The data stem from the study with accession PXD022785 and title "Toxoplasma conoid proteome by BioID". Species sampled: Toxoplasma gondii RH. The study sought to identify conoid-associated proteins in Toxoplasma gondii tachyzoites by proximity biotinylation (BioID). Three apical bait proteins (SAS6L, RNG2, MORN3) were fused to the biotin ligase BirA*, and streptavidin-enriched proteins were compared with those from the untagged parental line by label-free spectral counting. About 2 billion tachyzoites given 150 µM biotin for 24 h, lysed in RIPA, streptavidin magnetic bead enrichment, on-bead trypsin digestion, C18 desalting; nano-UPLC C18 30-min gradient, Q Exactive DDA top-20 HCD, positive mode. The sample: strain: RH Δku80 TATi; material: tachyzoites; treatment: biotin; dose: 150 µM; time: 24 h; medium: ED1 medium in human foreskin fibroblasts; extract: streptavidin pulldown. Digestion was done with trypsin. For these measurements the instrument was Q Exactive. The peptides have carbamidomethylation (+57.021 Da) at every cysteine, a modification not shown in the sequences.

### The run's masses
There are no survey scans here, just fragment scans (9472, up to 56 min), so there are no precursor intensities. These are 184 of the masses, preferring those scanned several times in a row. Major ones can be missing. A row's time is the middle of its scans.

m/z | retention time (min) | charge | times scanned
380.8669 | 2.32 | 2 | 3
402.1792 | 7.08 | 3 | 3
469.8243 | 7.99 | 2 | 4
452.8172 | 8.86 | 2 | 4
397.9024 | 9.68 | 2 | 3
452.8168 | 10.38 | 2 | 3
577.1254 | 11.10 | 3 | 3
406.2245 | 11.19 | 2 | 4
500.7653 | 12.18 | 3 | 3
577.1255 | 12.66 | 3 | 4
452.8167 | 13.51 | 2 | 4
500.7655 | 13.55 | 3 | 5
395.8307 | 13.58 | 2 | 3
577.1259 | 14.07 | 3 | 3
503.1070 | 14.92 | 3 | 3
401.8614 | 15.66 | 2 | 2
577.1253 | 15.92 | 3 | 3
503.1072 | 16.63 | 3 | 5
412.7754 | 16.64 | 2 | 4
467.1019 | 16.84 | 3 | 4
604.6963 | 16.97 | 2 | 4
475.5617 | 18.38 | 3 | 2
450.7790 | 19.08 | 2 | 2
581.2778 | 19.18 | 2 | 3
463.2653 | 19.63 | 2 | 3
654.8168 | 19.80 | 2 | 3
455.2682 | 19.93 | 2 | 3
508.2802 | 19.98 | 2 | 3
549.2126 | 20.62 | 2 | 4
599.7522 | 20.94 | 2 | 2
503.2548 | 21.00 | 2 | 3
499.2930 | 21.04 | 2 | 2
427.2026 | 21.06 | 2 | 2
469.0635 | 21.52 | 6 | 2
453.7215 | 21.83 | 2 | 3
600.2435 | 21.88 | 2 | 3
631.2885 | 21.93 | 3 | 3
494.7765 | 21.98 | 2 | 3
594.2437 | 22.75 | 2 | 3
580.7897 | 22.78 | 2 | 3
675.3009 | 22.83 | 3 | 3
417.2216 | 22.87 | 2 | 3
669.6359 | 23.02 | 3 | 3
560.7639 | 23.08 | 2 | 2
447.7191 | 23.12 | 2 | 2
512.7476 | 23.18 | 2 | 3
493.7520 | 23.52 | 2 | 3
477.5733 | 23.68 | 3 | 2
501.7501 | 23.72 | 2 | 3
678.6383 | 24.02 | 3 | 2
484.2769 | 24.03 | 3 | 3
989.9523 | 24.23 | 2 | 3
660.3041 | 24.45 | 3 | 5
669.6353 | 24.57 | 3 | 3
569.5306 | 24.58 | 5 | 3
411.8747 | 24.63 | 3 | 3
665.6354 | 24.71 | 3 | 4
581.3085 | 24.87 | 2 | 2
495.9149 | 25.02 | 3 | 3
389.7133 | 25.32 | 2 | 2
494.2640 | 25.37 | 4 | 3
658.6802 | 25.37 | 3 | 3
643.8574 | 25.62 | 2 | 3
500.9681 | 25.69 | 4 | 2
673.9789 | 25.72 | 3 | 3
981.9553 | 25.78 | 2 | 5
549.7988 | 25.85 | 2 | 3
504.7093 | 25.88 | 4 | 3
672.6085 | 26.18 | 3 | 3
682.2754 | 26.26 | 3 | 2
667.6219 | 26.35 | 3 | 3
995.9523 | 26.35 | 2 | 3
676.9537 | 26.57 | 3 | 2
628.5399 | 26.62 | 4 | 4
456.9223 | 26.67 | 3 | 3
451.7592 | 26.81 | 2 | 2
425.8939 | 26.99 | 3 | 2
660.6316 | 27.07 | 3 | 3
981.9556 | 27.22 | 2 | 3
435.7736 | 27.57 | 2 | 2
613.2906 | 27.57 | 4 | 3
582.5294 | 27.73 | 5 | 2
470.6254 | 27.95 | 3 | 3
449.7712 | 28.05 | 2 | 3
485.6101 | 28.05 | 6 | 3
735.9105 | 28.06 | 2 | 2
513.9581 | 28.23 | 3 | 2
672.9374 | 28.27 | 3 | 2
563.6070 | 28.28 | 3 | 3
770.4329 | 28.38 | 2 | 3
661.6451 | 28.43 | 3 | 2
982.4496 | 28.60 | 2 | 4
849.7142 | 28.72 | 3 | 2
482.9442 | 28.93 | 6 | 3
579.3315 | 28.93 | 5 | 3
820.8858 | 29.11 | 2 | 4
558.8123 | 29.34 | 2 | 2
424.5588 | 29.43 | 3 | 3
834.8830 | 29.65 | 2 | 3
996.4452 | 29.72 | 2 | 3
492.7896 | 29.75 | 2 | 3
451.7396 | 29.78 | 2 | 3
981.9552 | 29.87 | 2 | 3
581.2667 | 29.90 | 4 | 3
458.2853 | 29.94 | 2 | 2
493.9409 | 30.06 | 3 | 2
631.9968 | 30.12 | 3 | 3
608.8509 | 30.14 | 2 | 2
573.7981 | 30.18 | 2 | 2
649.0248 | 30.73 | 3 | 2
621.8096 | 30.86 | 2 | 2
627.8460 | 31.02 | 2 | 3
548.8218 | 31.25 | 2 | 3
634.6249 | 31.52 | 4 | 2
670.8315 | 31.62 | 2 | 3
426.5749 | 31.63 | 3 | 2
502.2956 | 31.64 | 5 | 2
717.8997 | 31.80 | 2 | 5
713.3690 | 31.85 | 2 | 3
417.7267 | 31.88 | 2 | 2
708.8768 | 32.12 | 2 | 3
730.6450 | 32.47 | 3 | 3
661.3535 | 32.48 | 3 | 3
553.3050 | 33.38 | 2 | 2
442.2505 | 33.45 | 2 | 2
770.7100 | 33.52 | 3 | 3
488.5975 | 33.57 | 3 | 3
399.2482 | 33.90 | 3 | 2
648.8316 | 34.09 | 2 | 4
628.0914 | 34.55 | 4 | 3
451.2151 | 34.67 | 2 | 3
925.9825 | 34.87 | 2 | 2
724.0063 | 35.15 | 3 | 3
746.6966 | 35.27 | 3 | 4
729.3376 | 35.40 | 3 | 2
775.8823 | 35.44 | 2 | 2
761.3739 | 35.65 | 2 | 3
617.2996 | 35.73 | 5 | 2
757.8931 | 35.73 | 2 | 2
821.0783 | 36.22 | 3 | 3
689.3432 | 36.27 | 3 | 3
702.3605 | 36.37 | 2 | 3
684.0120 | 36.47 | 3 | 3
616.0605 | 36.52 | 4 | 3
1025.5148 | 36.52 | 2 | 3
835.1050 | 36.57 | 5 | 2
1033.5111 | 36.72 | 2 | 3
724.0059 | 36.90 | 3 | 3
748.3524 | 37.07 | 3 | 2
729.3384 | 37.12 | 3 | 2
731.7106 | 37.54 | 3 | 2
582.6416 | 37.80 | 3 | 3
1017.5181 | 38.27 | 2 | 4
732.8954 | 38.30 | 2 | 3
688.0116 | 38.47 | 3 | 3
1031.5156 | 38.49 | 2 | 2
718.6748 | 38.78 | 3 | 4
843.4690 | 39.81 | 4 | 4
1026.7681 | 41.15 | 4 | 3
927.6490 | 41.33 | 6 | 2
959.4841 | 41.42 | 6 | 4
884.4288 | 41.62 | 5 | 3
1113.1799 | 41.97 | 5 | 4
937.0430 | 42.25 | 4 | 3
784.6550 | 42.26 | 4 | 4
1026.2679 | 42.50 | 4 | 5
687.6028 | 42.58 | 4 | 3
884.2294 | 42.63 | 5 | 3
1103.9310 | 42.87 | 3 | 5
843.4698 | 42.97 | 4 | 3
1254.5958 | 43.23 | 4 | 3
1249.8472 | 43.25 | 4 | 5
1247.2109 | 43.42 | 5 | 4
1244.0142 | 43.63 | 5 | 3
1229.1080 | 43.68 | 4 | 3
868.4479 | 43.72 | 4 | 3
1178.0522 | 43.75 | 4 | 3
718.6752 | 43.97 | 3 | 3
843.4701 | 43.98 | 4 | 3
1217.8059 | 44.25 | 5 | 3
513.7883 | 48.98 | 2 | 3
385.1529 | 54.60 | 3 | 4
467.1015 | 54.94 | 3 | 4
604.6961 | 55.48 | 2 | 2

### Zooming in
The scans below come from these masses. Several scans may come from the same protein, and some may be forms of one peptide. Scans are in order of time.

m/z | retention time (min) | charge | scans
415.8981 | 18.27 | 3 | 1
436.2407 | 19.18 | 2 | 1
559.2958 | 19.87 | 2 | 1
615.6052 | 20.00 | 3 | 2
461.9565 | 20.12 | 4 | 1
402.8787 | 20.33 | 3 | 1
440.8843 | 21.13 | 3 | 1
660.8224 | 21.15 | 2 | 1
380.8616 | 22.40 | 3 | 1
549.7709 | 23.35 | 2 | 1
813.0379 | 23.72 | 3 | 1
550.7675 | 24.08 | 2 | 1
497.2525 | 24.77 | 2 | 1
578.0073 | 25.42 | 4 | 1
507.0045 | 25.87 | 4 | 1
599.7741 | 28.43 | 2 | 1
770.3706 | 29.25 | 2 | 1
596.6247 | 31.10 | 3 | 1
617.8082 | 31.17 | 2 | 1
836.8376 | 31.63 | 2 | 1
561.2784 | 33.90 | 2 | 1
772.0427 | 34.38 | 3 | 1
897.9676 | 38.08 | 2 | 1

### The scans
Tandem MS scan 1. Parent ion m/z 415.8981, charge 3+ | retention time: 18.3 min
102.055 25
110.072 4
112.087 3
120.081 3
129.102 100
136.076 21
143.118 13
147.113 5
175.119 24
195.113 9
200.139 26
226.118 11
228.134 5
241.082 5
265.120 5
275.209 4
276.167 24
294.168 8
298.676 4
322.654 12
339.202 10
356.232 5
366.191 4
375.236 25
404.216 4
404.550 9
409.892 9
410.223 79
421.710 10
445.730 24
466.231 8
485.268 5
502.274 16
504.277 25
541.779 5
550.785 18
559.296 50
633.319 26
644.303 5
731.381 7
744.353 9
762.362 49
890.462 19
Fragment ions:
* 175.119 = y_1+
* 276.167 = y_2+
* 375.236 = y_3+
* 504.277 = y_4+
* 633.319 = y_5+
* 762.362 = y_6+
* 890.462 = y_7+
* 445.730 = y_7++
* 502.274 = y_8++
* 559.296 = y_9++
* 356.232 = b_3+
* 744.353 = y_6-H2O+
* 550.785 = y_9-NH3++
* 226.118 = b_2-NH3+
* 339.202 = b_3-NH3+
* 298.676 = b_5-NH3++
* 409.892 = prec-H2O+++
* 410.223 = prec-NH3+++
* 200.139 = internal-NL-CO
* 228.134 = internal-NL
* 485.268 = internal-NLKE
* 102.055 = immonium E
* 112.087 = immonium R-NH3
Proposed peptide: KNLKEEEVTR - 99%

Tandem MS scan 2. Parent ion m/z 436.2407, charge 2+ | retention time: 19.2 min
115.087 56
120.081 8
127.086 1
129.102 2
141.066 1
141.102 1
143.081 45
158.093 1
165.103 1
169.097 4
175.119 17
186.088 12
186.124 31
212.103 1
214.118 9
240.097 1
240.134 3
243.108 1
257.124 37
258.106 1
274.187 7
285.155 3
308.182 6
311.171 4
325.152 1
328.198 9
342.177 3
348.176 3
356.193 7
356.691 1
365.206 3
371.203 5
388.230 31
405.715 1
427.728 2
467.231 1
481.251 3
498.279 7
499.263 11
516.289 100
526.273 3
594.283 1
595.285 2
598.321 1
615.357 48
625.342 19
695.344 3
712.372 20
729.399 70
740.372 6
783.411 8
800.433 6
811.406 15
Fragment ions:
* 175.119 = y_1+
* 274.187 = y_2+
* 388.230 = y_3+
* 516.289 = y_4+
* 615.357 = y_5+
* 308.182 = y_5++
* 729.399 = y_6+
* 365.206 = y_6++
* 800.433 = y_7+
* 143.081 = b_2+
* 257.124 = b_3+
* 356.193 = b_4+
* 158.093 = y_1-NH3+
* 371.203 = y_3-NH3+
* 498.279 = y_4-H2O+
* 499.263 = y_4-NH3+
* 712.372 = y_6-NH3+
* 356.691 = y_6-NH3++
* 783.411 = y_7-NH3+
* 240.097 = b_3-NH3+
* 115.087 = a_2+
* 328.198 = a_4+
* 427.728 = prec-NH3++
* 186.088 = internal-AN
* 186.124 = internal-NV-CO
* 214.118 = internal-NV
* 243.108 = internal-QN
* 285.155 = internal-ANV
* 342.177 = internal-NVQ
Proposed peptide: AANVQNVR - 99%

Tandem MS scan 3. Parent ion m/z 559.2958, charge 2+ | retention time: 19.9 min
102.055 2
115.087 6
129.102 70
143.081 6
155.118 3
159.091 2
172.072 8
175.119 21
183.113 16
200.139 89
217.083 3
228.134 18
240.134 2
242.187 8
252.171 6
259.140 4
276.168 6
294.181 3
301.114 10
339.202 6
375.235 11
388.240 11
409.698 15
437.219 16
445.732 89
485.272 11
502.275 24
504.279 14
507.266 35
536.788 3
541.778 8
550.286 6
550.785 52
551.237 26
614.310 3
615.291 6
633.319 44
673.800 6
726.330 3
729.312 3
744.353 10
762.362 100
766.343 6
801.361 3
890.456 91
Compared with scan 1, the neutral mass is about 128.10 Da lighter. Shared peaks include scan 1's y_2+, y_3+, y_4+, y_5+, y_6+, y_7+, y_7++ and y_8++. Moved by the same mass: scan 1's b_3+ to 228.134 (b_2+ here).
Fragment ions:
* 175.119 = y_1+
* 276.168 = y_2+
* 375.235 = y_3+
* 504.279 = y_4+
* 633.319 = y_5+
* 762.362 = y_6+
* 890.456 = y_7+
* 445.732 = y_7++
* 502.275 = y_8++
* 228.134 = b_2+
* 485.272 = b_4+
* 614.310 = b_5+
* 259.140 = y_2-NH3+
* 744.353 = y_6-H2O+
* 437.219 = y_7-NH3++
* 339.202 = b_3-NH3+
* 726.330 = b_6-NH3+
* 200.139 = a_2+
* 550.286 = prec-H2O++
* 550.785 = prec-NH3++
* 242.187 = internal-LK
* 102.055 = immonium E
Proposed peptide: NLKEEEVTR - 99%

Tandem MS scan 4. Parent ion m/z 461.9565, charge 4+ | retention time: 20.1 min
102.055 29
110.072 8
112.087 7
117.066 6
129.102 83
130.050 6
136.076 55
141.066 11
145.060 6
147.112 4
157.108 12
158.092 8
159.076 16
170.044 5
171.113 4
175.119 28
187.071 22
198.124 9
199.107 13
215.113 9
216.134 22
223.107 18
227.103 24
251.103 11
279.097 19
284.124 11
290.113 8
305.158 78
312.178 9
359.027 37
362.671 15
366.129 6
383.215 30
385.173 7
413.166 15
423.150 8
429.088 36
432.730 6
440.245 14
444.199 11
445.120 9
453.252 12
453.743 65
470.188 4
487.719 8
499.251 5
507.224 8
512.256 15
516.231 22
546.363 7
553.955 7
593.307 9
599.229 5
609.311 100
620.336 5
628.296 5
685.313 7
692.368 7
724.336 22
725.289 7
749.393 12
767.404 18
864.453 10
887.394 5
Fragment ions:
* 175.119 = y_1+
* 312.178 = y_2+
* 383.215 = y_3+
* 512.256 = y_4+
* 609.311 = y_5+
* 305.158 = y_5++
* 724.336 = y_6+
* 362.671 = y_6++
* 887.394 = y_7+
* 444.199 = y_7++
* 487.719 = y_8++
* 516.231 = y_9++
* 216.134 = b_2+
* 499.251 = b_5+
* 628.296 = b_6+
* 685.313 = b_7+
* 157.108 = y_1-H2O+
* 158.092 = y_1-NH3+
* 507.224 = y_9-H2O++
* 198.124 = b_2-H2O+
* 199.107 = b_2-NH3+
* 117.066 = internal-GS-CO
* 145.060 = internal-GS
* 159.076 = internal-EG-CO
* 187.071 = internal-EG
* 223.107 = internal-SY-CO
* 227.103 = internal-PE
* 251.103 = internal-SY
* 279.097 = internal-YD
* 284.124 = internal-PEG
* 366.129 = internal-SYD
* 413.166 = internal-PEGE
* 423.150 = internal-GSYD
* 470.188 = internal-PEGEG
* 599.229 = internal-PEGEGE
* 102.055 = immonium E
* 110.072 = immonium H
* 112.087 = immonium R-NH3
* 136.076 = immonium Y
Proposed peptide: SKPEGEGEGSYDPEAHR - 99%

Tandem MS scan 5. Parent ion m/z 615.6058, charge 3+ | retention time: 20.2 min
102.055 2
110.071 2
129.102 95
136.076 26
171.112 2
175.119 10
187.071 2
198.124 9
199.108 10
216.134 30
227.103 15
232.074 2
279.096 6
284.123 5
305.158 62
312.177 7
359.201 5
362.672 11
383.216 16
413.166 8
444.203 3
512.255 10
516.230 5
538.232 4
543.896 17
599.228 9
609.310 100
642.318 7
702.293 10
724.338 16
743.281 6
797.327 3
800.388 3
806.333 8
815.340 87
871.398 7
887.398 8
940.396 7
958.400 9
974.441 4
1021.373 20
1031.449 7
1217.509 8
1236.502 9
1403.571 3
The same neutral mass as scan 4, at another charge and at about the same time. The peaks in common include that scan's y_4+, y_5+, y_5++, y_6+, y_6++, y_7+, y_7++ and y_9++.
Fragment ions:
* 175.119 = y_1+
* 312.177 = y_2+
* 383.216 = y_3+
* 512.255 = y_4+
* 609.310 = y_5+
* 305.158 = y_5++
* 724.338 = y_6+
* 362.672 = y_6++
* 887.398 = y_7+
* 444.203 = y_7++
* 974.441 = y_8+
* 1031.449 = y_9+
* 516.230 = y_9++
* 1217.509 = y_11+
* 1403.571 = y_13+
* 702.293 = y_13++
* 815.340 = y_15++
* 543.896 = y_15+++
* 216.134 = b_2+
* 958.400 = b_10+
* 1236.502 = b_12+
* 806.333 = y_15-H2O++
* 198.124 = b_2-H2O+
* 199.108 = b_2-NH3+
* 797.327 = b_8-NH3+
* 940.396 = b_10-H2O+
* 187.071 = internal-EG
* 227.103 = internal-PE
* 279.096 = internal-YD
* 284.123 = internal-PEG
* 413.166 = internal-PEGE
* 599.228 = internal-PEGEGE
* 102.055 = immonium E
* 110.071 = immonium H
* 136.076 = immonium Y
Proposed peptide: SKPEGEGEGSYDPEAHR - 98%

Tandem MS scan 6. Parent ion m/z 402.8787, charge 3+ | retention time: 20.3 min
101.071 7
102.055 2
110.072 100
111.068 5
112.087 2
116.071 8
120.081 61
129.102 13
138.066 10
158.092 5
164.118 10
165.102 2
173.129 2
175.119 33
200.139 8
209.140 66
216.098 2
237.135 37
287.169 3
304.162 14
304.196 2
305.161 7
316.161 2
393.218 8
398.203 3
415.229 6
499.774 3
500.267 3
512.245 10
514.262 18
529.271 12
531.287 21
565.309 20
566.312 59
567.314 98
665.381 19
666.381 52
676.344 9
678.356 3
Fragment ions:
* 175.119 = y_1+
* 304.162 = y_2+
* 531.287 = y_4+
* 678.356 = y_5+
* 200.139 = b_2+
* 287.169 = b_3+
* 415.229 = b_4+
* 529.271 = b_5+
* 676.344 = b_6+
* 158.092 = y_1-NH3+
* 514.262 = y_4-NH3+
* 398.203 = b_4-NH3+
* 512.245 = b_5-NH3+
* 101.071 = immonium Q
* 102.055 = immonium E
* 112.087 = immonium R-NH3
* 120.081 = immonium F
Proposed peptide: KASQNFQVER - 99%

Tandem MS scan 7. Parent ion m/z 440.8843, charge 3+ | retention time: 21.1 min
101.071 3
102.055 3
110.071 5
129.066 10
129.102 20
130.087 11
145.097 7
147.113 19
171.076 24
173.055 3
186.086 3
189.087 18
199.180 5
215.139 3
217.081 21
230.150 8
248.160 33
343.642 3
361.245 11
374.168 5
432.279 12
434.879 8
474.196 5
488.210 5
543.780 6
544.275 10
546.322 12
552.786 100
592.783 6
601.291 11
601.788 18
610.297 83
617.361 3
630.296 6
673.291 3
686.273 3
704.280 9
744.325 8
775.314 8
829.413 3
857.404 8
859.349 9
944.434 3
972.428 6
Fragment ions:
* 147.113 = y_1+
* 248.160 = y_2+
* 361.245 = y_3+
* 432.279 = y_4+
* 546.322 = y_5+
* 617.361 = y_6+
* 552.786 = y_10++
* 610.297 = y_11++
* 217.081 = b_2+
* 704.280 = b_6+
* 775.314 = b_7+
* 129.102 = y_1-H2O+
* 130.087 = y_1-NH3+
* 230.150 = y_2-H2O+
* 543.780 = y_10-H2O++
* 544.275 = y_10-NH3++
* 601.291 = y_11-H2O++
* 601.788 = y_11-NH3++
* 686.273 = b_6-H2O+
* 343.642 = b_6-H2O++
* 189.087 = a_2+
* 434.879 = prec-H2O+++
* 186.086 = internal-AN
* 215.139 = internal-LT
* 474.196 = internal-DSRD
* 488.210 = internal-SRDE
* 102.055 = immonium E
Proposed peptide: TDSRDEANALTK - 99%

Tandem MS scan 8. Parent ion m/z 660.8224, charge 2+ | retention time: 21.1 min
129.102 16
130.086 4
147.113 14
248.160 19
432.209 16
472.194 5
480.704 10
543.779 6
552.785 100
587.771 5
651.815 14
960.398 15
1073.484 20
The same neutral mass as scan 7, in a different charge state and at about the same time. Recurring here: that scan's y_1+, y_2+ and y_10++.
Fragment ions:
* 147.113 = y_1+
* 248.160 = y_2+
* 552.785 = y_10++
* 960.398 = b_9+
* 480.704 = b_9++
* 1073.484 = b_10+
* 587.771 = b_11++
* 129.102 = y_1-H2O+
* 130.086 = y_1-NH3+
* 543.779 = y_10-H2O++
* 472.194 = b_9-NH3++
* 651.815 = prec-H2O++
Proposed peptide: TDSRDEANALTK - 90%

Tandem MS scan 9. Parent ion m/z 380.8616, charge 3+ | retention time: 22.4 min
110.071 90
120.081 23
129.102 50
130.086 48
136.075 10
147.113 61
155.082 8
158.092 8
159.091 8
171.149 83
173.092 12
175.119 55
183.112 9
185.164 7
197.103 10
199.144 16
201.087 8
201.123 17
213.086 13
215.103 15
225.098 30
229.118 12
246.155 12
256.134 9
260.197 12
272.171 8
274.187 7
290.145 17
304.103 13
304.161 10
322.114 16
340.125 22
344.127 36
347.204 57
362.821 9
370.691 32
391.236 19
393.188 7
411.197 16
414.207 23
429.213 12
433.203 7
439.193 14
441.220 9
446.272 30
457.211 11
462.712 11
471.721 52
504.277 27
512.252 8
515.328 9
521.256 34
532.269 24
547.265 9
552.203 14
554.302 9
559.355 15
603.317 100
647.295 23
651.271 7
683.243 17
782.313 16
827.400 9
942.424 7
Fragment ions:
* 147.113 = y_1+
* 260.197 = y_2+
* 391.236 = y_3+
* 603.317 = y_5+
* 370.691 = y_6++
* 827.400 = y_7+
* 414.207 = y_7++
* 471.721 = y_8++
* 521.256 = y_9++
* 199.144 = b_2+
* 129.102 = y_1-H2O+
* 130.086 = y_1-NH3+
* 462.712 = y_8-H2O++
* 512.252 = y_9-H2O++
* 171.149 = a_2+
* 197.103 = internal-SH-CO
* 213.086 = internal-PD
* 215.103 = internal-VD
* 225.098 = internal-SH
* 322.114 = internal-DSH-H2O
* 340.125 = internal-DSH
* 344.127 = internal-PDM
* 439.193 = internal-VDSH
* 457.211 = internal-PDMI
* 110.071 = immonium H
Proposed peptide: VVDSHPDMIK - 99%

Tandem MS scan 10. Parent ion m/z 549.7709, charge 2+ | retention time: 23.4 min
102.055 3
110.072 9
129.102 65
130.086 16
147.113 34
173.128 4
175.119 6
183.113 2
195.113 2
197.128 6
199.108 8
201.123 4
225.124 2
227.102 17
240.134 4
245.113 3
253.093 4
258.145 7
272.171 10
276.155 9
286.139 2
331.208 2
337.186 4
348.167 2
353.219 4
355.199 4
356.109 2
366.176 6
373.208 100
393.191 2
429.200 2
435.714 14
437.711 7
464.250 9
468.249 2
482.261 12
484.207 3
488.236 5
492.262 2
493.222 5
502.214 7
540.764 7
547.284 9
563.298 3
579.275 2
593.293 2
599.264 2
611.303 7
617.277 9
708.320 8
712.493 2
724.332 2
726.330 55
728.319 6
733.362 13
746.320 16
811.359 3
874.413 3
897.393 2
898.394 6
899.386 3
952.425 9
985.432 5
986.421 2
Fragment ions:
* 147.113 = y_1+
* 276.155 = y_2+
* 373.208 = y_3+
* 488.236 = y_4+
* 617.277 = y_5+
* 746.320 = y_6+
* 874.413 = y_7+
* 437.711 = y_7++
* 225.124 = b_2+
* 353.219 = b_3+
* 482.261 = b_4+
* 611.303 = b_5+
* 726.330 = b_6+
* 952.425 = b_8+
* 129.102 = y_1-H2O+
* 130.086 = y_1-NH3+
* 258.145 = y_2-H2O+
* 355.199 = y_3-H2O+
* 599.264 = y_5-H2O+
* 429.200 = y_7-NH3++
* 464.250 = b_4-H2O+
* 593.293 = b_5-H2O+
* 708.320 = b_6-H2O+
* 197.128 = a_2+
* 540.764 = prec-H2O++
* 199.108 = internal-PE-CO
* 227.102 = internal-PE
* 502.214 = internal-KEED
* 102.055 = immonium E
Proposed peptide: [Gln->pyro-Glu]-QLKEEDPEK - 99%

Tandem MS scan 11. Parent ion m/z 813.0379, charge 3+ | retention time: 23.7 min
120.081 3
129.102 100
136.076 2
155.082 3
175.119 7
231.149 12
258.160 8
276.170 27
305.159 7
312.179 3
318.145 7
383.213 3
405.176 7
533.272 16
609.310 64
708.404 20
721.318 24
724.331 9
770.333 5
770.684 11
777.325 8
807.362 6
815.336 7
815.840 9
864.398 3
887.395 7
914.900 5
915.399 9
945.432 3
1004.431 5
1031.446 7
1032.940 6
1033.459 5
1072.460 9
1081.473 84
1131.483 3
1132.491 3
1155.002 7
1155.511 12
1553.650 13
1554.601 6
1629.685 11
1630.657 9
Relative to scan 4, the neutral mass is about 592.29 Da heavier. The peaks in common include scan 4's y_1+, y_2+, y_3+, y_5+, y_5++, y_6+ and y_7+.
Fragment ions:
* 175.119 = y_1+
* 312.179 = y_2+
* 383.213 = y_3+
* 609.310 = y_5+
* 305.159 = y_5++
* 724.331 = y_6+
* 887.395 = y_7+
* 1031.446 = y_9+
* 1629.685 = y_15+
* 815.336 = y_15++
* 1004.431 = y_18++
* 1032.940 = y_19++
* 1081.473 = y_20++
* 721.318 = y_20+++
* 1155.002 = y_21++
* 770.333 = y_21+++
* 276.170 = b_2+
* 914.900 = b_17++
* 1072.460 = y_20-H2O++
* 258.160 = b_2-H2O+
* 807.362 = prec-NH3+++
* 155.082 = internal-PG
* 318.145 = internal-PGY
* 405.176 = internal-PGYS
* 533.272 = internal-PGYSK
* 120.081 = immonium F
* 136.076 = immonium Y
* 815.840 = y_15++ iso1
* 915.399 = b_17++ iso1
* 1155.511 = y_21++ iso1
Proposed peptide: KFPGYSKPEGEGEGSYDPEAHR - 99%

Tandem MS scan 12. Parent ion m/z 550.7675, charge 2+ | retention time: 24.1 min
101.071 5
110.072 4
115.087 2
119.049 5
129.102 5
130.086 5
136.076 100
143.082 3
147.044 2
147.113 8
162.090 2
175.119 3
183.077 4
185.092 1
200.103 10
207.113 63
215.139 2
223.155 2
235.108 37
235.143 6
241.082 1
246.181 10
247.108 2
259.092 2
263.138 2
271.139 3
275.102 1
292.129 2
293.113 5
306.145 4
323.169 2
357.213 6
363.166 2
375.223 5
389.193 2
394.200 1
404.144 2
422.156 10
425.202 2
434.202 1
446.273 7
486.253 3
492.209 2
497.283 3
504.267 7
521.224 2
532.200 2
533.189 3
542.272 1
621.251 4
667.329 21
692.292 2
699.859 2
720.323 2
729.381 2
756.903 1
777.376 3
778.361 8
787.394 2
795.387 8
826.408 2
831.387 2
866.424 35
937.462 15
Fragment ions:
* 147.113 = y_1+
* 246.181 = y_2+
* 375.223 = y_3+
* 504.267 = y_4+
* 667.329 = y_5+
* 795.387 = y_6+
* 866.424 = y_7+
* 937.462 = y_8+
* 235.108 = b_2+
* 306.145 = b_3+
* 434.202 = b_4+
* 129.102 = y_1-H2O+
* 130.086 = y_1-NH3+
* 357.213 = y_3-H2O+
* 486.253 = y_4-H2O+
* 777.376 = y_6-H2O+
* 778.361 = y_6-NH3+
* 389.193 = y_6-H2O++
* 425.202 = y_7-NH3++
* 207.113 = a_2+
* 115.087 = internal-AA-CO
* 143.082 = internal-AA
* 200.103 = internal-AQ
* 241.082 = internal-EE-H2O
* 259.092 = internal-EE
* 271.139 = internal-AAQ
* 275.102 = internal-YE-H2O
* 292.129 = internal-QY
* 293.113 = internal-YE
* 363.166 = internal-AQY
* 404.144 = internal-YEE-H2O
* 422.156 = internal-YEE
* 492.209 = internal-AQYE
* 521.224 = internal-YEEV
* 101.071 = immonium Q
* 136.076 = immonium Y
Proposed peptide: YAAQYEEVK - 99%

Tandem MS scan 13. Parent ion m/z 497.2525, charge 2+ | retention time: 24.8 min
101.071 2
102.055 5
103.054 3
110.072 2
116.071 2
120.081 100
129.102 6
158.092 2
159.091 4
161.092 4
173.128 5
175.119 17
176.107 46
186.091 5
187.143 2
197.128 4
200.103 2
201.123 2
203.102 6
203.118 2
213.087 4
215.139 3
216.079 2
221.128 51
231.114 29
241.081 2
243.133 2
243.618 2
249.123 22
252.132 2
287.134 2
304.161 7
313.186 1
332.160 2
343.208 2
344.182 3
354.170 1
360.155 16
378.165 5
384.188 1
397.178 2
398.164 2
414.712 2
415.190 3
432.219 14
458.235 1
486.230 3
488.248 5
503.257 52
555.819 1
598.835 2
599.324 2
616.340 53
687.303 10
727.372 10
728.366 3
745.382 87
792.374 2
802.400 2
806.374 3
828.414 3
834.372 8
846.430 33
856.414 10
Fragment ions:
* 175.119 = y_1+
* 304.161 = y_2+
* 432.219 = y_3+
* 503.257 = y_4+
* 252.132 = y_4++
* 616.340 = y_5+
* 745.382 = y_6+
* 846.430 = y_7+
* 249.123 = b_2+
* 378.165 = b_3+
* 158.092 = y_1-NH3+
* 287.134 = y_2-NH3+
* 415.190 = y_3-NH3+
* 486.230 = y_4-NH3+
* 243.618 = y_4-NH3++
* 727.372 = y_6-H2O+
* 828.414 = y_7-H2O+
* 414.712 = y_7-H2O++
* 231.114 = b_2-H2O+
* 360.155 = b_3-H2O+
* 221.128 = a_2+
* 488.248 = prec-H2O++
* 200.103 = internal-AQ
* 215.139 = internal-EL-CO
* 243.133 = internal-EL
* 313.186 = internal-LAQ
* 344.182 = internal-TEL
* 101.071 = immonium Q
* 102.055 = immonium E
* 120.081 = immonium F
Proposed peptide: FTELAQER - 99%

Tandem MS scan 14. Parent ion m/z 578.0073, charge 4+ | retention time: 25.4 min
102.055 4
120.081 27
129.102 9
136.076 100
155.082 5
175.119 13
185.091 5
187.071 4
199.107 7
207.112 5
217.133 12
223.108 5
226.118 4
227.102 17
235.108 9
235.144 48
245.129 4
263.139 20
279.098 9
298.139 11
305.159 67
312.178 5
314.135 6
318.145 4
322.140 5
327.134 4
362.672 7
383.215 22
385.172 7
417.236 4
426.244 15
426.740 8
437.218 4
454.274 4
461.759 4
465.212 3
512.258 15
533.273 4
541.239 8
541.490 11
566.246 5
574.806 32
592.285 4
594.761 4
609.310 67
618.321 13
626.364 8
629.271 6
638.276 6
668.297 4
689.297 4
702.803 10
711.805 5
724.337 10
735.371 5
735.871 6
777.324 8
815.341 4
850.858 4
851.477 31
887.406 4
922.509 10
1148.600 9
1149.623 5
Relative to scan 11, the neutral mass is about 128.09 Da lighter. Shared peaks include scan 11's y_1+, y_2+, y_3+, y_5+, y_5++, y_6+, y_7+ and y_15++. Moved by the same mass, divided by the ion's charge: scan 11's b_17++ to 850.858 (b_16++ here).
Fragment ions:
* 175.119 = y_1+
* 312.178 = y_2+
* 383.215 = y_3+
* 512.258 = y_4+
* 609.310 = y_5+
* 305.159 = y_5++
* 724.337 = y_6+
* 362.672 = y_6++
* 887.406 = y_7+
* 815.341 = y_15++
* 541.239 = y_20++++
* 245.129 = b_2+
* 465.212 = b_4+
* 668.297 = b_13++
* 711.805 = b_14++
* 850.858 = b_16++
* 592.285 = y_5-NH3+
* 702.803 = b_14-H2O++
* 217.133 = a_2+
* 437.218 = a_4+
* 155.082 = internal-PG
* 187.071 = internal-EG
* 199.107 = internal-PE-CO
* 227.102 = internal-PE
* 279.098 = internal-YD
* 298.139 = internal-PEA
* 318.145 = internal-PGY
* 533.273 = internal-PGYSK
* 102.055 = immonium E
* 120.081 = immonium F
* 136.076 = immonium Y
* 541.490 = y_20++++ iso1
Proposed peptide: FPGYSKPEGEGEGSYDPEAHR - 99%

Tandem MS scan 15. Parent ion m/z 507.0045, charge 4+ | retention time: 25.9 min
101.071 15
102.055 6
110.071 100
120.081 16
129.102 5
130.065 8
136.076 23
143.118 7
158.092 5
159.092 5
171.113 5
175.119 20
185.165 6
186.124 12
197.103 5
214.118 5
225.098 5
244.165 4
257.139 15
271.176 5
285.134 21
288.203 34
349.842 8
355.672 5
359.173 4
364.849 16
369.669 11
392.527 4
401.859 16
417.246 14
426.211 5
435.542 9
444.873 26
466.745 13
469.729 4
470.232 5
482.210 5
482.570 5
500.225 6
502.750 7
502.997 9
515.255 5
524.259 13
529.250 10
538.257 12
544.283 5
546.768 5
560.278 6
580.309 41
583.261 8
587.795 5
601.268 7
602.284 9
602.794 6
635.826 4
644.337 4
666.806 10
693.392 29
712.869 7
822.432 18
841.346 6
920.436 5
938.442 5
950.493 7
Fragment ions:
* 175.119 = y_1+
* 288.203 = y_2+
* 417.246 = y_3+
* 580.309 = y_4+
* 693.392 = y_5+
* 822.432 = y_6+
* 950.493 = y_7+
* 544.283 = y_8++
* 587.795 = y_9++
* 644.337 = y_10++
* 712.869 = y_11++
* 285.134 = b_2+
* 500.225 = b_5+
* 601.268 = b_6+
* 369.669 = b_7++
* 426.211 = b_8++
* 938.442 = b_9+
* 469.729 = b_9++
* 538.257 = b_10++
* 359.173 = b_10+++
* 602.284 = b_11++
* 401.859 = b_11+++
* 666.806 = b_12++
* 444.873 = b_12+++
* 482.570 = b_13+++
* 158.092 = y_1-NH3+
* 271.176 = y_2-NH3+
* 466.745 = y_7-H2O++
* 635.826 = y_10-NH3++
* 482.210 = b_5-H2O+
* 583.261 = b_6-H2O+
* 920.436 = b_9-H2O+
* 529.250 = b_10-H2O++
* 257.139 = a_2+
* 502.750 = prec-NH3++++
* 197.103 = internal-SH-CO
* 225.098 = internal-SH
* 101.071 = immonium Q
* 102.055 = immonium E
* 110.071 = immonium H
* 120.081 = immonium F
* 136.076 = immonium Y
* 470.232 = b_9++ iso1
* 502.997 = prec-NH3++++ iso1
Proposed peptide: HFGSATHLSHQELYELR - 99%

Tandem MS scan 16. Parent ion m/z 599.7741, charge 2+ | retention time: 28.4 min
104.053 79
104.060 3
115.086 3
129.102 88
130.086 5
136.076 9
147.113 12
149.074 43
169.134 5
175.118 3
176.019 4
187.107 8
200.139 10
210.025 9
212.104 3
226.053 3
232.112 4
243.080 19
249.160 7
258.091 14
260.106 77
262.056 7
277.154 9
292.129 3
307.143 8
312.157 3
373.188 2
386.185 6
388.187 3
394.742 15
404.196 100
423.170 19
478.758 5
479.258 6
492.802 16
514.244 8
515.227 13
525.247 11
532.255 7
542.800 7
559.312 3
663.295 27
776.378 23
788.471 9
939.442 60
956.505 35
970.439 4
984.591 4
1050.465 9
Fragment ions:
* 147.113 = y_1+
* 307.143 = y_2+
* 404.196 = y_3+
* 532.255 = y_4+
* 663.295 = y_5+
* 776.378 = y_6+
* 939.442 = y_7+
* 260.106 = b_2+
* 423.170 = b_3+
* 129.102 = y_1-H2O+
* 130.086 = y_1-NH3+
* 386.185 = y_3-H2O+
* 514.244 = y_4-H2O+
* 515.227 = y_4-NH3+
* 1050.465 = y_8-NH3+
* 243.080 = b_2-NH3+
* 232.112 = a_2+
* 249.160 = internal-YI-CO
* 258.091 = internal-PC
* 277.154 = internal-YI
* 292.129 = internal-QY
* 373.188 = internal-IMQ
* 104.053 = immonium M
* 136.076 = immonium Y
Proposed peptide: MQYIMQPCK - 99%

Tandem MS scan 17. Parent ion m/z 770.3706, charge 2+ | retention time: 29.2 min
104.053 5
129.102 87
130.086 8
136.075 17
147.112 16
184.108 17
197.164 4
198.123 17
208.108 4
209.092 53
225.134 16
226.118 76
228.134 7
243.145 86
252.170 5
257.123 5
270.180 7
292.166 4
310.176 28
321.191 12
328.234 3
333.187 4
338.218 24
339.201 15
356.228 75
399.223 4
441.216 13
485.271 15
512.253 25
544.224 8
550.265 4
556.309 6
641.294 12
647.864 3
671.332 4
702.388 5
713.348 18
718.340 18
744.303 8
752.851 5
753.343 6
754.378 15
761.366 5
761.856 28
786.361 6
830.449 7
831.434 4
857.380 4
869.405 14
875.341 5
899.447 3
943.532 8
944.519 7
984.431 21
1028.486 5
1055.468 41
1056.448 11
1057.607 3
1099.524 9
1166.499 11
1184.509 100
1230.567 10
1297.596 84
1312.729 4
Fragment ions:
* 147.112 = y_1+
* 310.176 = y_2+
* 441.216 = y_3+
* 512.253 = y_4+
* 641.294 = y_5+
* 754.378 = y_6+
* 869.405 = y_7+
* 984.431 = y_8+
* 1055.468 = y_9+
* 1184.509 = y_10+
* 1297.596 = y_11+
* 713.348 = y_12++
* 243.145 = b_2+
* 356.228 = b_3+
* 485.271 = b_4+
* 556.309 = b_5+
* 671.332 = b_6+
* 786.361 = b_7+
* 899.447 = b_8+
* 1028.486 = b_9+
* 1099.524 = b_10+
* 550.265 = b_10++
* 1230.567 = b_11+
* 129.102 = y_1-H2O+
* 130.086 = y_1-NH3+
* 292.166 = y_2-H2O+
* 1166.499 = y_10-H2O+
* 225.134 = b_2-H2O+
* 226.118 = b_2-NH3+
* 338.218 = b_3-H2O+
* 339.201 = b_3-NH3+
* 328.234 = a_3+
* 761.366 = prec-H2O++
* 761.856 = prec-NH3++
* 104.053 = immonium M
* 136.075 = immonium Y
Proposed peptide: NKIEADDIEAMYK - 99%
Likely also present: VQQQIIQQQLSAR, 2+, precursor 770.43. Ions: b_2+ 228.134, y_3+ 333.187, y_6+ 702.388, y_7+ 830.449, y_8+ 943.532, y_11+ 1312.729

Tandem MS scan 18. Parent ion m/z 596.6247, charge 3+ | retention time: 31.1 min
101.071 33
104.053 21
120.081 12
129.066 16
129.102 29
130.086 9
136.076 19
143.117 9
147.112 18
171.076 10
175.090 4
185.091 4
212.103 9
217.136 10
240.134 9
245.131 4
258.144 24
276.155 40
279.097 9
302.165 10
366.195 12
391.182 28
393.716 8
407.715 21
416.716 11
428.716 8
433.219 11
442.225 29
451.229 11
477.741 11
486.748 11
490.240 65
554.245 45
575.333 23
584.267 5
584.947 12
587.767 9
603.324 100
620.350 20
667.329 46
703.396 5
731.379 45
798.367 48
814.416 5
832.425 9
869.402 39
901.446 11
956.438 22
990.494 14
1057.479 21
Fragment ions:
* 147.112 = y_1+
* 276.155 = y_2+
* 391.182 = y_3+
* 554.245 = y_4+
* 667.329 = y_5+
* 798.367 = y_6+
* 869.402 = y_7+
* 956.438 = y_8+
* 1057.479 = y_9+
* 433.219 = b_3+
* 490.240 = b_4+
* 603.324 = b_5+
* 302.165 = b_5++
* 731.379 = b_6+
* 366.195 = b_6++
* 832.425 = b_7+
* 416.716 = b_7++
* 990.494 = b_9+
* 129.102 = y_1-H2O+
* 130.086 = y_1-NH3+
* 258.144 = y_2-H2O+
* 584.267 = y_10-H2O++
* 814.416 = b_7-H2O+
* 407.715 = b_7-H2O++
* 901.446 = b_8-H2O+
* 451.229 = b_8-H2O++
* 486.748 = b_9-H2O++
* 217.136 = internal-ML-CO
* 245.131 = internal-ML
* 279.097 = internal-YD
* 101.071 = immonium Q
* 104.053 = immonium M
* 120.081 = immonium F
* 136.076 = immonium Y
Proposed peptide: RFEGLQTSAMLYDEK - 99%

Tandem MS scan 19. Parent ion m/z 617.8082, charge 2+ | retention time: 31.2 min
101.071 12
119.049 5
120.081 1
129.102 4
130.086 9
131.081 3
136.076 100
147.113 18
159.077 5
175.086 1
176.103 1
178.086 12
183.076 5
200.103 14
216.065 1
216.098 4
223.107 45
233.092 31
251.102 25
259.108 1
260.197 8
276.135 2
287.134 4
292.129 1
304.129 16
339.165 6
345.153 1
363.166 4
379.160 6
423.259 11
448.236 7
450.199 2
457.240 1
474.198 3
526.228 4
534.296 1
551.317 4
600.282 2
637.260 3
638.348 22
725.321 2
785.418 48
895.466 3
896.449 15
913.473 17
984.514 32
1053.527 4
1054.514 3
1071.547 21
Fragment ions:
* 147.113 = y_1+
* 260.197 = y_2+
* 423.259 = y_3+
* 551.317 = y_4+
* 638.348 = y_5+
* 785.418 = y_6+
* 913.473 = y_7+
* 457.240 = y_7++
* 984.514 = y_8+
* 1071.547 = y_9+
* 251.102 = b_2+
* 450.199 = b_4+
* 129.102 = y_1-H2O+
* 130.086 = y_1-NH3+
* 534.296 = y_4-NH3+
* 895.466 = y_7-H2O+
* 896.449 = y_7-NH3+
* 448.236 = y_7-H2O++
* 1053.527 = y_9-H2O+
* 1054.514 = y_9-NH3+
* 233.092 = b_2-H2O+
* 304.129 = b_3-H2O+
* 223.107 = a_2+
* 131.081 = internal-SA-CO
* 159.077 = internal-SA
* 200.103 = internal-AQ
* 216.098 = internal-SQ
* 276.135 = internal-QF
* 287.134 = internal-SAQ
* 292.129 = internal-QY
* 345.153 = internal-QFS-H2O
* 363.166 = internal-QFS
* 379.160 = internal-SQY
* 526.228 = internal-FSQY
* 101.071 = immonium Q
* 120.081 = immonium F
* 136.076 = immonium Y
Proposed peptide: YSAQFSQYIK - 99%

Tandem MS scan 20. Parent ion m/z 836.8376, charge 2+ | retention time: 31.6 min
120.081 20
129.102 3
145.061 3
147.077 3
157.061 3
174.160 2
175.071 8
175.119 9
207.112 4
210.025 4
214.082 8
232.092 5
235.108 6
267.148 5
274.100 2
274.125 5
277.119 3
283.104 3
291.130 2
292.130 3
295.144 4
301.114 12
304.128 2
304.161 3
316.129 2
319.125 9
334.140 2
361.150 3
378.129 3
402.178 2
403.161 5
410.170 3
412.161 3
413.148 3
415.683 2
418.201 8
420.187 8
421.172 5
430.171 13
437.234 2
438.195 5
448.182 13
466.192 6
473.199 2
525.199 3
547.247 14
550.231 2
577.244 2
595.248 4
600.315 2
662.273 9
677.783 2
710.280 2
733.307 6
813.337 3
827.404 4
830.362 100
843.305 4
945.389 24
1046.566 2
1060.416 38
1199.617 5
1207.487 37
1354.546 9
Fragment ions:
* 175.119 = y_1+
* 304.161 = y_2+
* 418.201 = y_3+
* 547.247 = y_4+
* 662.273 = y_5+
* 733.307 = y_6+
* 830.362 = y_7+
* 415.683 = y_7++
* 945.389 = y_8+
* 473.199 = y_8++
* 1060.416 = y_9+
* 1207.487 = y_10+
* 1354.546 = y_11+
* 677.783 = y_11++
* 175.071 = b_2+
* 232.092 = b_3+
* 319.125 = b_4+
* 466.192 = b_5+
* 843.305 = b_8+
* 813.337 = y_7-NH3+
* 157.061 = b_2-H2O+
* 214.082 = b_3-H2O+
* 301.114 = b_4-H2O+
* 448.182 = b_5-H2O+
* 595.248 = b_6-H2O+
* 710.280 = b_7-H2O+
* 147.077 = a_2+
* 291.130 = a_4+
* 438.195 = a_5+
* 145.061 = internal-SG
* 207.112 = internal-SF-CO
* 235.108 = internal-SF
* 267.148 = internal-FF-CO
* 292.130 = internal-GSF
* 295.144 = internal-FF
* 378.129 = internal-FDD
* 410.170 = internal-FFD
* 525.199 = internal-FFDD
* 120.081 = immonium F
Proposed peptide: SSGSFFDDPADENER - 99%

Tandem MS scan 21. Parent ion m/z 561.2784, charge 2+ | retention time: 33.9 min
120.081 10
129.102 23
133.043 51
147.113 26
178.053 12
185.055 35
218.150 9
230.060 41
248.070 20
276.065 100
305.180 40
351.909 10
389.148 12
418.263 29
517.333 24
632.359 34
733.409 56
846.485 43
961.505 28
Fragment ions:
* 147.113 = y_1+
* 218.150 = y_2+
* 305.180 = y_3+
* 418.263 = y_4+
* 517.333 = y_5+
* 632.359 = y_6+
* 733.409 = y_7+
* 846.485 = y_8+
* 961.505 = y_9+
* 276.065 = b_2+
* 389.148 = b_3+
* 129.102 = y_1-H2O+
* 133.043 = a_1+
* 248.070 = a_2+
Proposed peptide: CDLTDVLSAK - 99%

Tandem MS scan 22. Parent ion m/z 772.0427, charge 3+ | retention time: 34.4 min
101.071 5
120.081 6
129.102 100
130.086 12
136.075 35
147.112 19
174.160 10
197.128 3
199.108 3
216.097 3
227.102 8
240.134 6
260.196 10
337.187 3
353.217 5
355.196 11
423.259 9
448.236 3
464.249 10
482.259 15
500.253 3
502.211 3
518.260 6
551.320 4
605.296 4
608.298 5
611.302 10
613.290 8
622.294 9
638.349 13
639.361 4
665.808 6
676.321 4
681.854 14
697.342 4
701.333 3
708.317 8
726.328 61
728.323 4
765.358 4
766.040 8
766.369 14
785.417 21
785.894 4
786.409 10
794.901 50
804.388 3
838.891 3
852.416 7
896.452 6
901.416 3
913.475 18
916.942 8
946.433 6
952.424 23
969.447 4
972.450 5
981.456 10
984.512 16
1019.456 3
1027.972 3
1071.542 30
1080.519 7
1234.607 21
Against scan 10, this peptide measures about 1215.58 Da heavier. The peaks in common include that scan's b_3+, b_4+, b_5+, b_6+, b_8+ and y_1+.
Fragment ions:
* 147.112 = y_1+
* 260.196 = y_2+
* 423.259 = y_3+
* 551.320 = y_4+
* 638.349 = y_5+
* 785.417 = y_6+
* 913.475 = y_7+
* 984.512 = y_8+
* 1071.542 = y_9+
* 1234.607 = y_10+
* 681.854 = y_11++
* 794.901 = y_13++
* 852.416 = y_14++
* 916.942 = y_15++
* 981.456 = y_16++
* 697.342 = y_17+++
* 353.217 = b_3+
* 482.259 = b_4+
* 611.302 = b_5+
* 726.328 = b_6+
* 952.424 = b_8+
* 1080.519 = b_9+
* 622.294 = b_10++
* 665.808 = b_11++
* 701.333 = b_12++
* 765.358 = b_13++
* 838.891 = b_14++
* 946.433 = b_16++
* 1027.972 = b_17++
* 129.102 = y_1-H2O+
* 130.086 = y_1-NH3+
* 896.452 = y_7-NH3+
* 448.236 = y_7-H2O++
* 785.894 = y_13-H2O++
* 972.450 = y_16-H2O++
* 464.249 = b_4-H2O+
* 708.317 = b_6-H2O+
* 613.290 = b_10-H2O++
* 1019.456 = b_17-NH3++
* 197.128 = a_2+
* 766.040 = prec-H2O+++
* 766.369 = prec-NH3+++
* 199.108 = internal-PE-CO
* 216.097 = internal-SQ
* 227.102 = internal-PE
* 337.187 = internal-PEK-H2O
* 355.196 = internal-PEK
* 502.211 = internal-KEED
* 518.260 = internal-PEKY
* 605.296 = internal-PEKYS
* 101.071 = immonium Q
* 120.081 = immonium F
* 136.075 = immonium Y
Proposed peptide: [Gln->pyro-Glu]-QLKEEDPEKYSAQFSQYIK - 99%

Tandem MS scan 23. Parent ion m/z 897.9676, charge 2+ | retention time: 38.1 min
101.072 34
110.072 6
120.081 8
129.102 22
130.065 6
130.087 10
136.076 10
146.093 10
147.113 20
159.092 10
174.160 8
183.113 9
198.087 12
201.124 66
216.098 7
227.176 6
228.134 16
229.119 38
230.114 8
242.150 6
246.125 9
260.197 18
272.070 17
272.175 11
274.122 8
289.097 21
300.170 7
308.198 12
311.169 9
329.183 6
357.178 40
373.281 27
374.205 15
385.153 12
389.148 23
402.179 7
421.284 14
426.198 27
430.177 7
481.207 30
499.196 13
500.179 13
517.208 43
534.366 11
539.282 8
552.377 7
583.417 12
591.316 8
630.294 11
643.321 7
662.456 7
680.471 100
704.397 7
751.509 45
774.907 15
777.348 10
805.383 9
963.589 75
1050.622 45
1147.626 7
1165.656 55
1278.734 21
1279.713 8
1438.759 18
Fragment ions:
* 147.113 = y_1+
* 260.197 = y_2+
* 373.281 = y_3+
* 583.417 = y_5+
* 680.471 = y_6+
* 751.509 = y_7+
* 963.589 = y_9+
* 1050.622 = y_10+
* 1165.656 = y_11+
* 1278.734 = y_12+
* 1438.759 = y_13+
* 229.119 = b_2+
* 357.178 = b_3+
* 517.208 = b_4+
* 630.294 = b_5+
* 129.102 = y_1-H2O+
* 130.087 = y_1-NH3+
* 774.907 = y_14-H2O++
* 499.196 = b_4-H2O+
* 500.179 = b_4-NH3+
* 201.124 = a_2+
* 329.183 = a_3+
* 227.176 = internal-IL
* 242.150 = internal-IQ
* 274.122 = internal-CL
* 289.097 = internal-QC
* 308.198 = internal-PPI
* 389.148 = internal-CLD
* 402.179 = internal-IQC
* 421.284 = internal-PPIL
* 534.366 = internal-PPILL
* 591.316 = internal-PDAPPI
* 101.072 = immonium Q
Proposed peptide: DIQCLDSPDAPPILLK - 99%

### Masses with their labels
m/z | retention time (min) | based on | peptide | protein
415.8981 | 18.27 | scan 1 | KNLKEEEVTR | Glutamate/leucine/phenylalanine/valine dehydrogenase family protein (A0A125YQU5)
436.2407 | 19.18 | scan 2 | AANVQNVR | Ribosomal protein L5, putative (B9PV52)
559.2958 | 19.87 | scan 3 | NLKEEEVTR | Glutamate/leucine/phenylalanine/valine dehydrogenase family protein (A0A125YQU5)
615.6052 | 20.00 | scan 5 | SKPEGEGEGSYDPEAHR | Ribosomal protein L5, putative (B9PV52)
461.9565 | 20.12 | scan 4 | SKPEGEGEGSYDPEAHR | Ribosomal protein L5, putative (B9PV52)
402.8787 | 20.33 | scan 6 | KASQNFQVER | Glutamate/leucine/phenylalanine/valine dehydrogenase family protein (A0A125YQU5)
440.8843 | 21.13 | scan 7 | TDSRDEANALTK | Glutamate/leucine/phenylalanine/valine dehydrogenase family protein (A0A125YQU5)
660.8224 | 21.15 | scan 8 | TDSRDEANALTK | Glutamate/leucine/phenylalanine/valine dehydrogenase family protein (A0A125YQU5)
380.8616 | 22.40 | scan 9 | VVDSHPDMIK | Glutamate/leucine/phenylalanine/valine dehydrogenase family protein (A0A125YQU5)
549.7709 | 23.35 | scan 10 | [Gln->pyro-Glu]-QLKEEDPEK | Ribosomal protein L5, putative (B9PV52)
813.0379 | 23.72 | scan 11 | KFPGYSKPEGEGEGSYDPEAHR | Ribosomal protein L5, putative (B9PV52)
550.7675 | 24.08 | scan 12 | YAAQYEEVK | Glutamate/leucine/phenylalanine/valine dehydrogenase family protein (A0A125YQU5)
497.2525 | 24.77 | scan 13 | FTELAQER | Glutamate/leucine/phenylalanine/valine dehydrogenase family protein (A0A125YQU5)
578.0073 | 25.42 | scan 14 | FPGYSKPEGEGEGSYDPEAHR | Ribosomal protein L5, putative (B9PV52)
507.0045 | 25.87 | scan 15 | HFGSATHLSHQELYELR | Glutamate/leucine/phenylalanine/valine dehydrogenase family protein (A0A125YQU5)
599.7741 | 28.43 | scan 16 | MQYIMQPCK | Glutamate/leucine/phenylalanine/valine dehydrogenase family protein (A0A125YQU5)
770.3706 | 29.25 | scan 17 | NKIEADDIEAMYK | Ribosomal protein L5, putative (B9PV52)
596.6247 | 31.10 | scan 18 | RFEGLQTSAMLYDEK | Glutamate/leucine/phenylalanine/valine dehydrogenase family protein (A0A125YQU5)
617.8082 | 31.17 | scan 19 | YSAQFSQYIK | Ribosomal protein L5, putative (B9PV52)
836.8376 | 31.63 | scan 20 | SSGSFFDDPADENER | Glutamate/leucine/phenylalanine/valine dehydrogenase family protein (A0A125YQU5)
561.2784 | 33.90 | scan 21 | CDLTDVLSAK | Glutamate/leucine/phenylalanine/valine dehydrogenase family protein (A0A125YQU5)
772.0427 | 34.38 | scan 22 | [Gln->pyro-Glu]-QLKEEDPEKYSAQFSQYIK | Ribosomal protein L5, putative (B9PV52)
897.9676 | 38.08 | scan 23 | DIQCLDSPDAPPILLK | Glutamate/leucine/phenylalanine/valine dehydrogenase family protein (A0A125YQU5)

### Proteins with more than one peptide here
- Scans 1, 3, 6, 7, 8, 9, 12, 13, 15, 16, 18, 20, 21 and 23: 13 peptides of Glutamate/leucine/phenylalanine/valine dehydrogenase family protein (TGVEG_249390, A0A125YQU5). These scans cover residues 190-198, 283-292, 315-329, 482-498, 535-551, 567-576, 610-625, 740-751, 847-856, 906-920 and 1097-1106 of its 1206 residues.
- Scans 2, 4, 5, 10, 11, 14, 17, 19 and 22: 8 peptides of Ribosomal protein L5, putative (BN1205_011140, B9PV52). These scans cover residues 178-199, 213-244 and 262-269 of its 310 residues.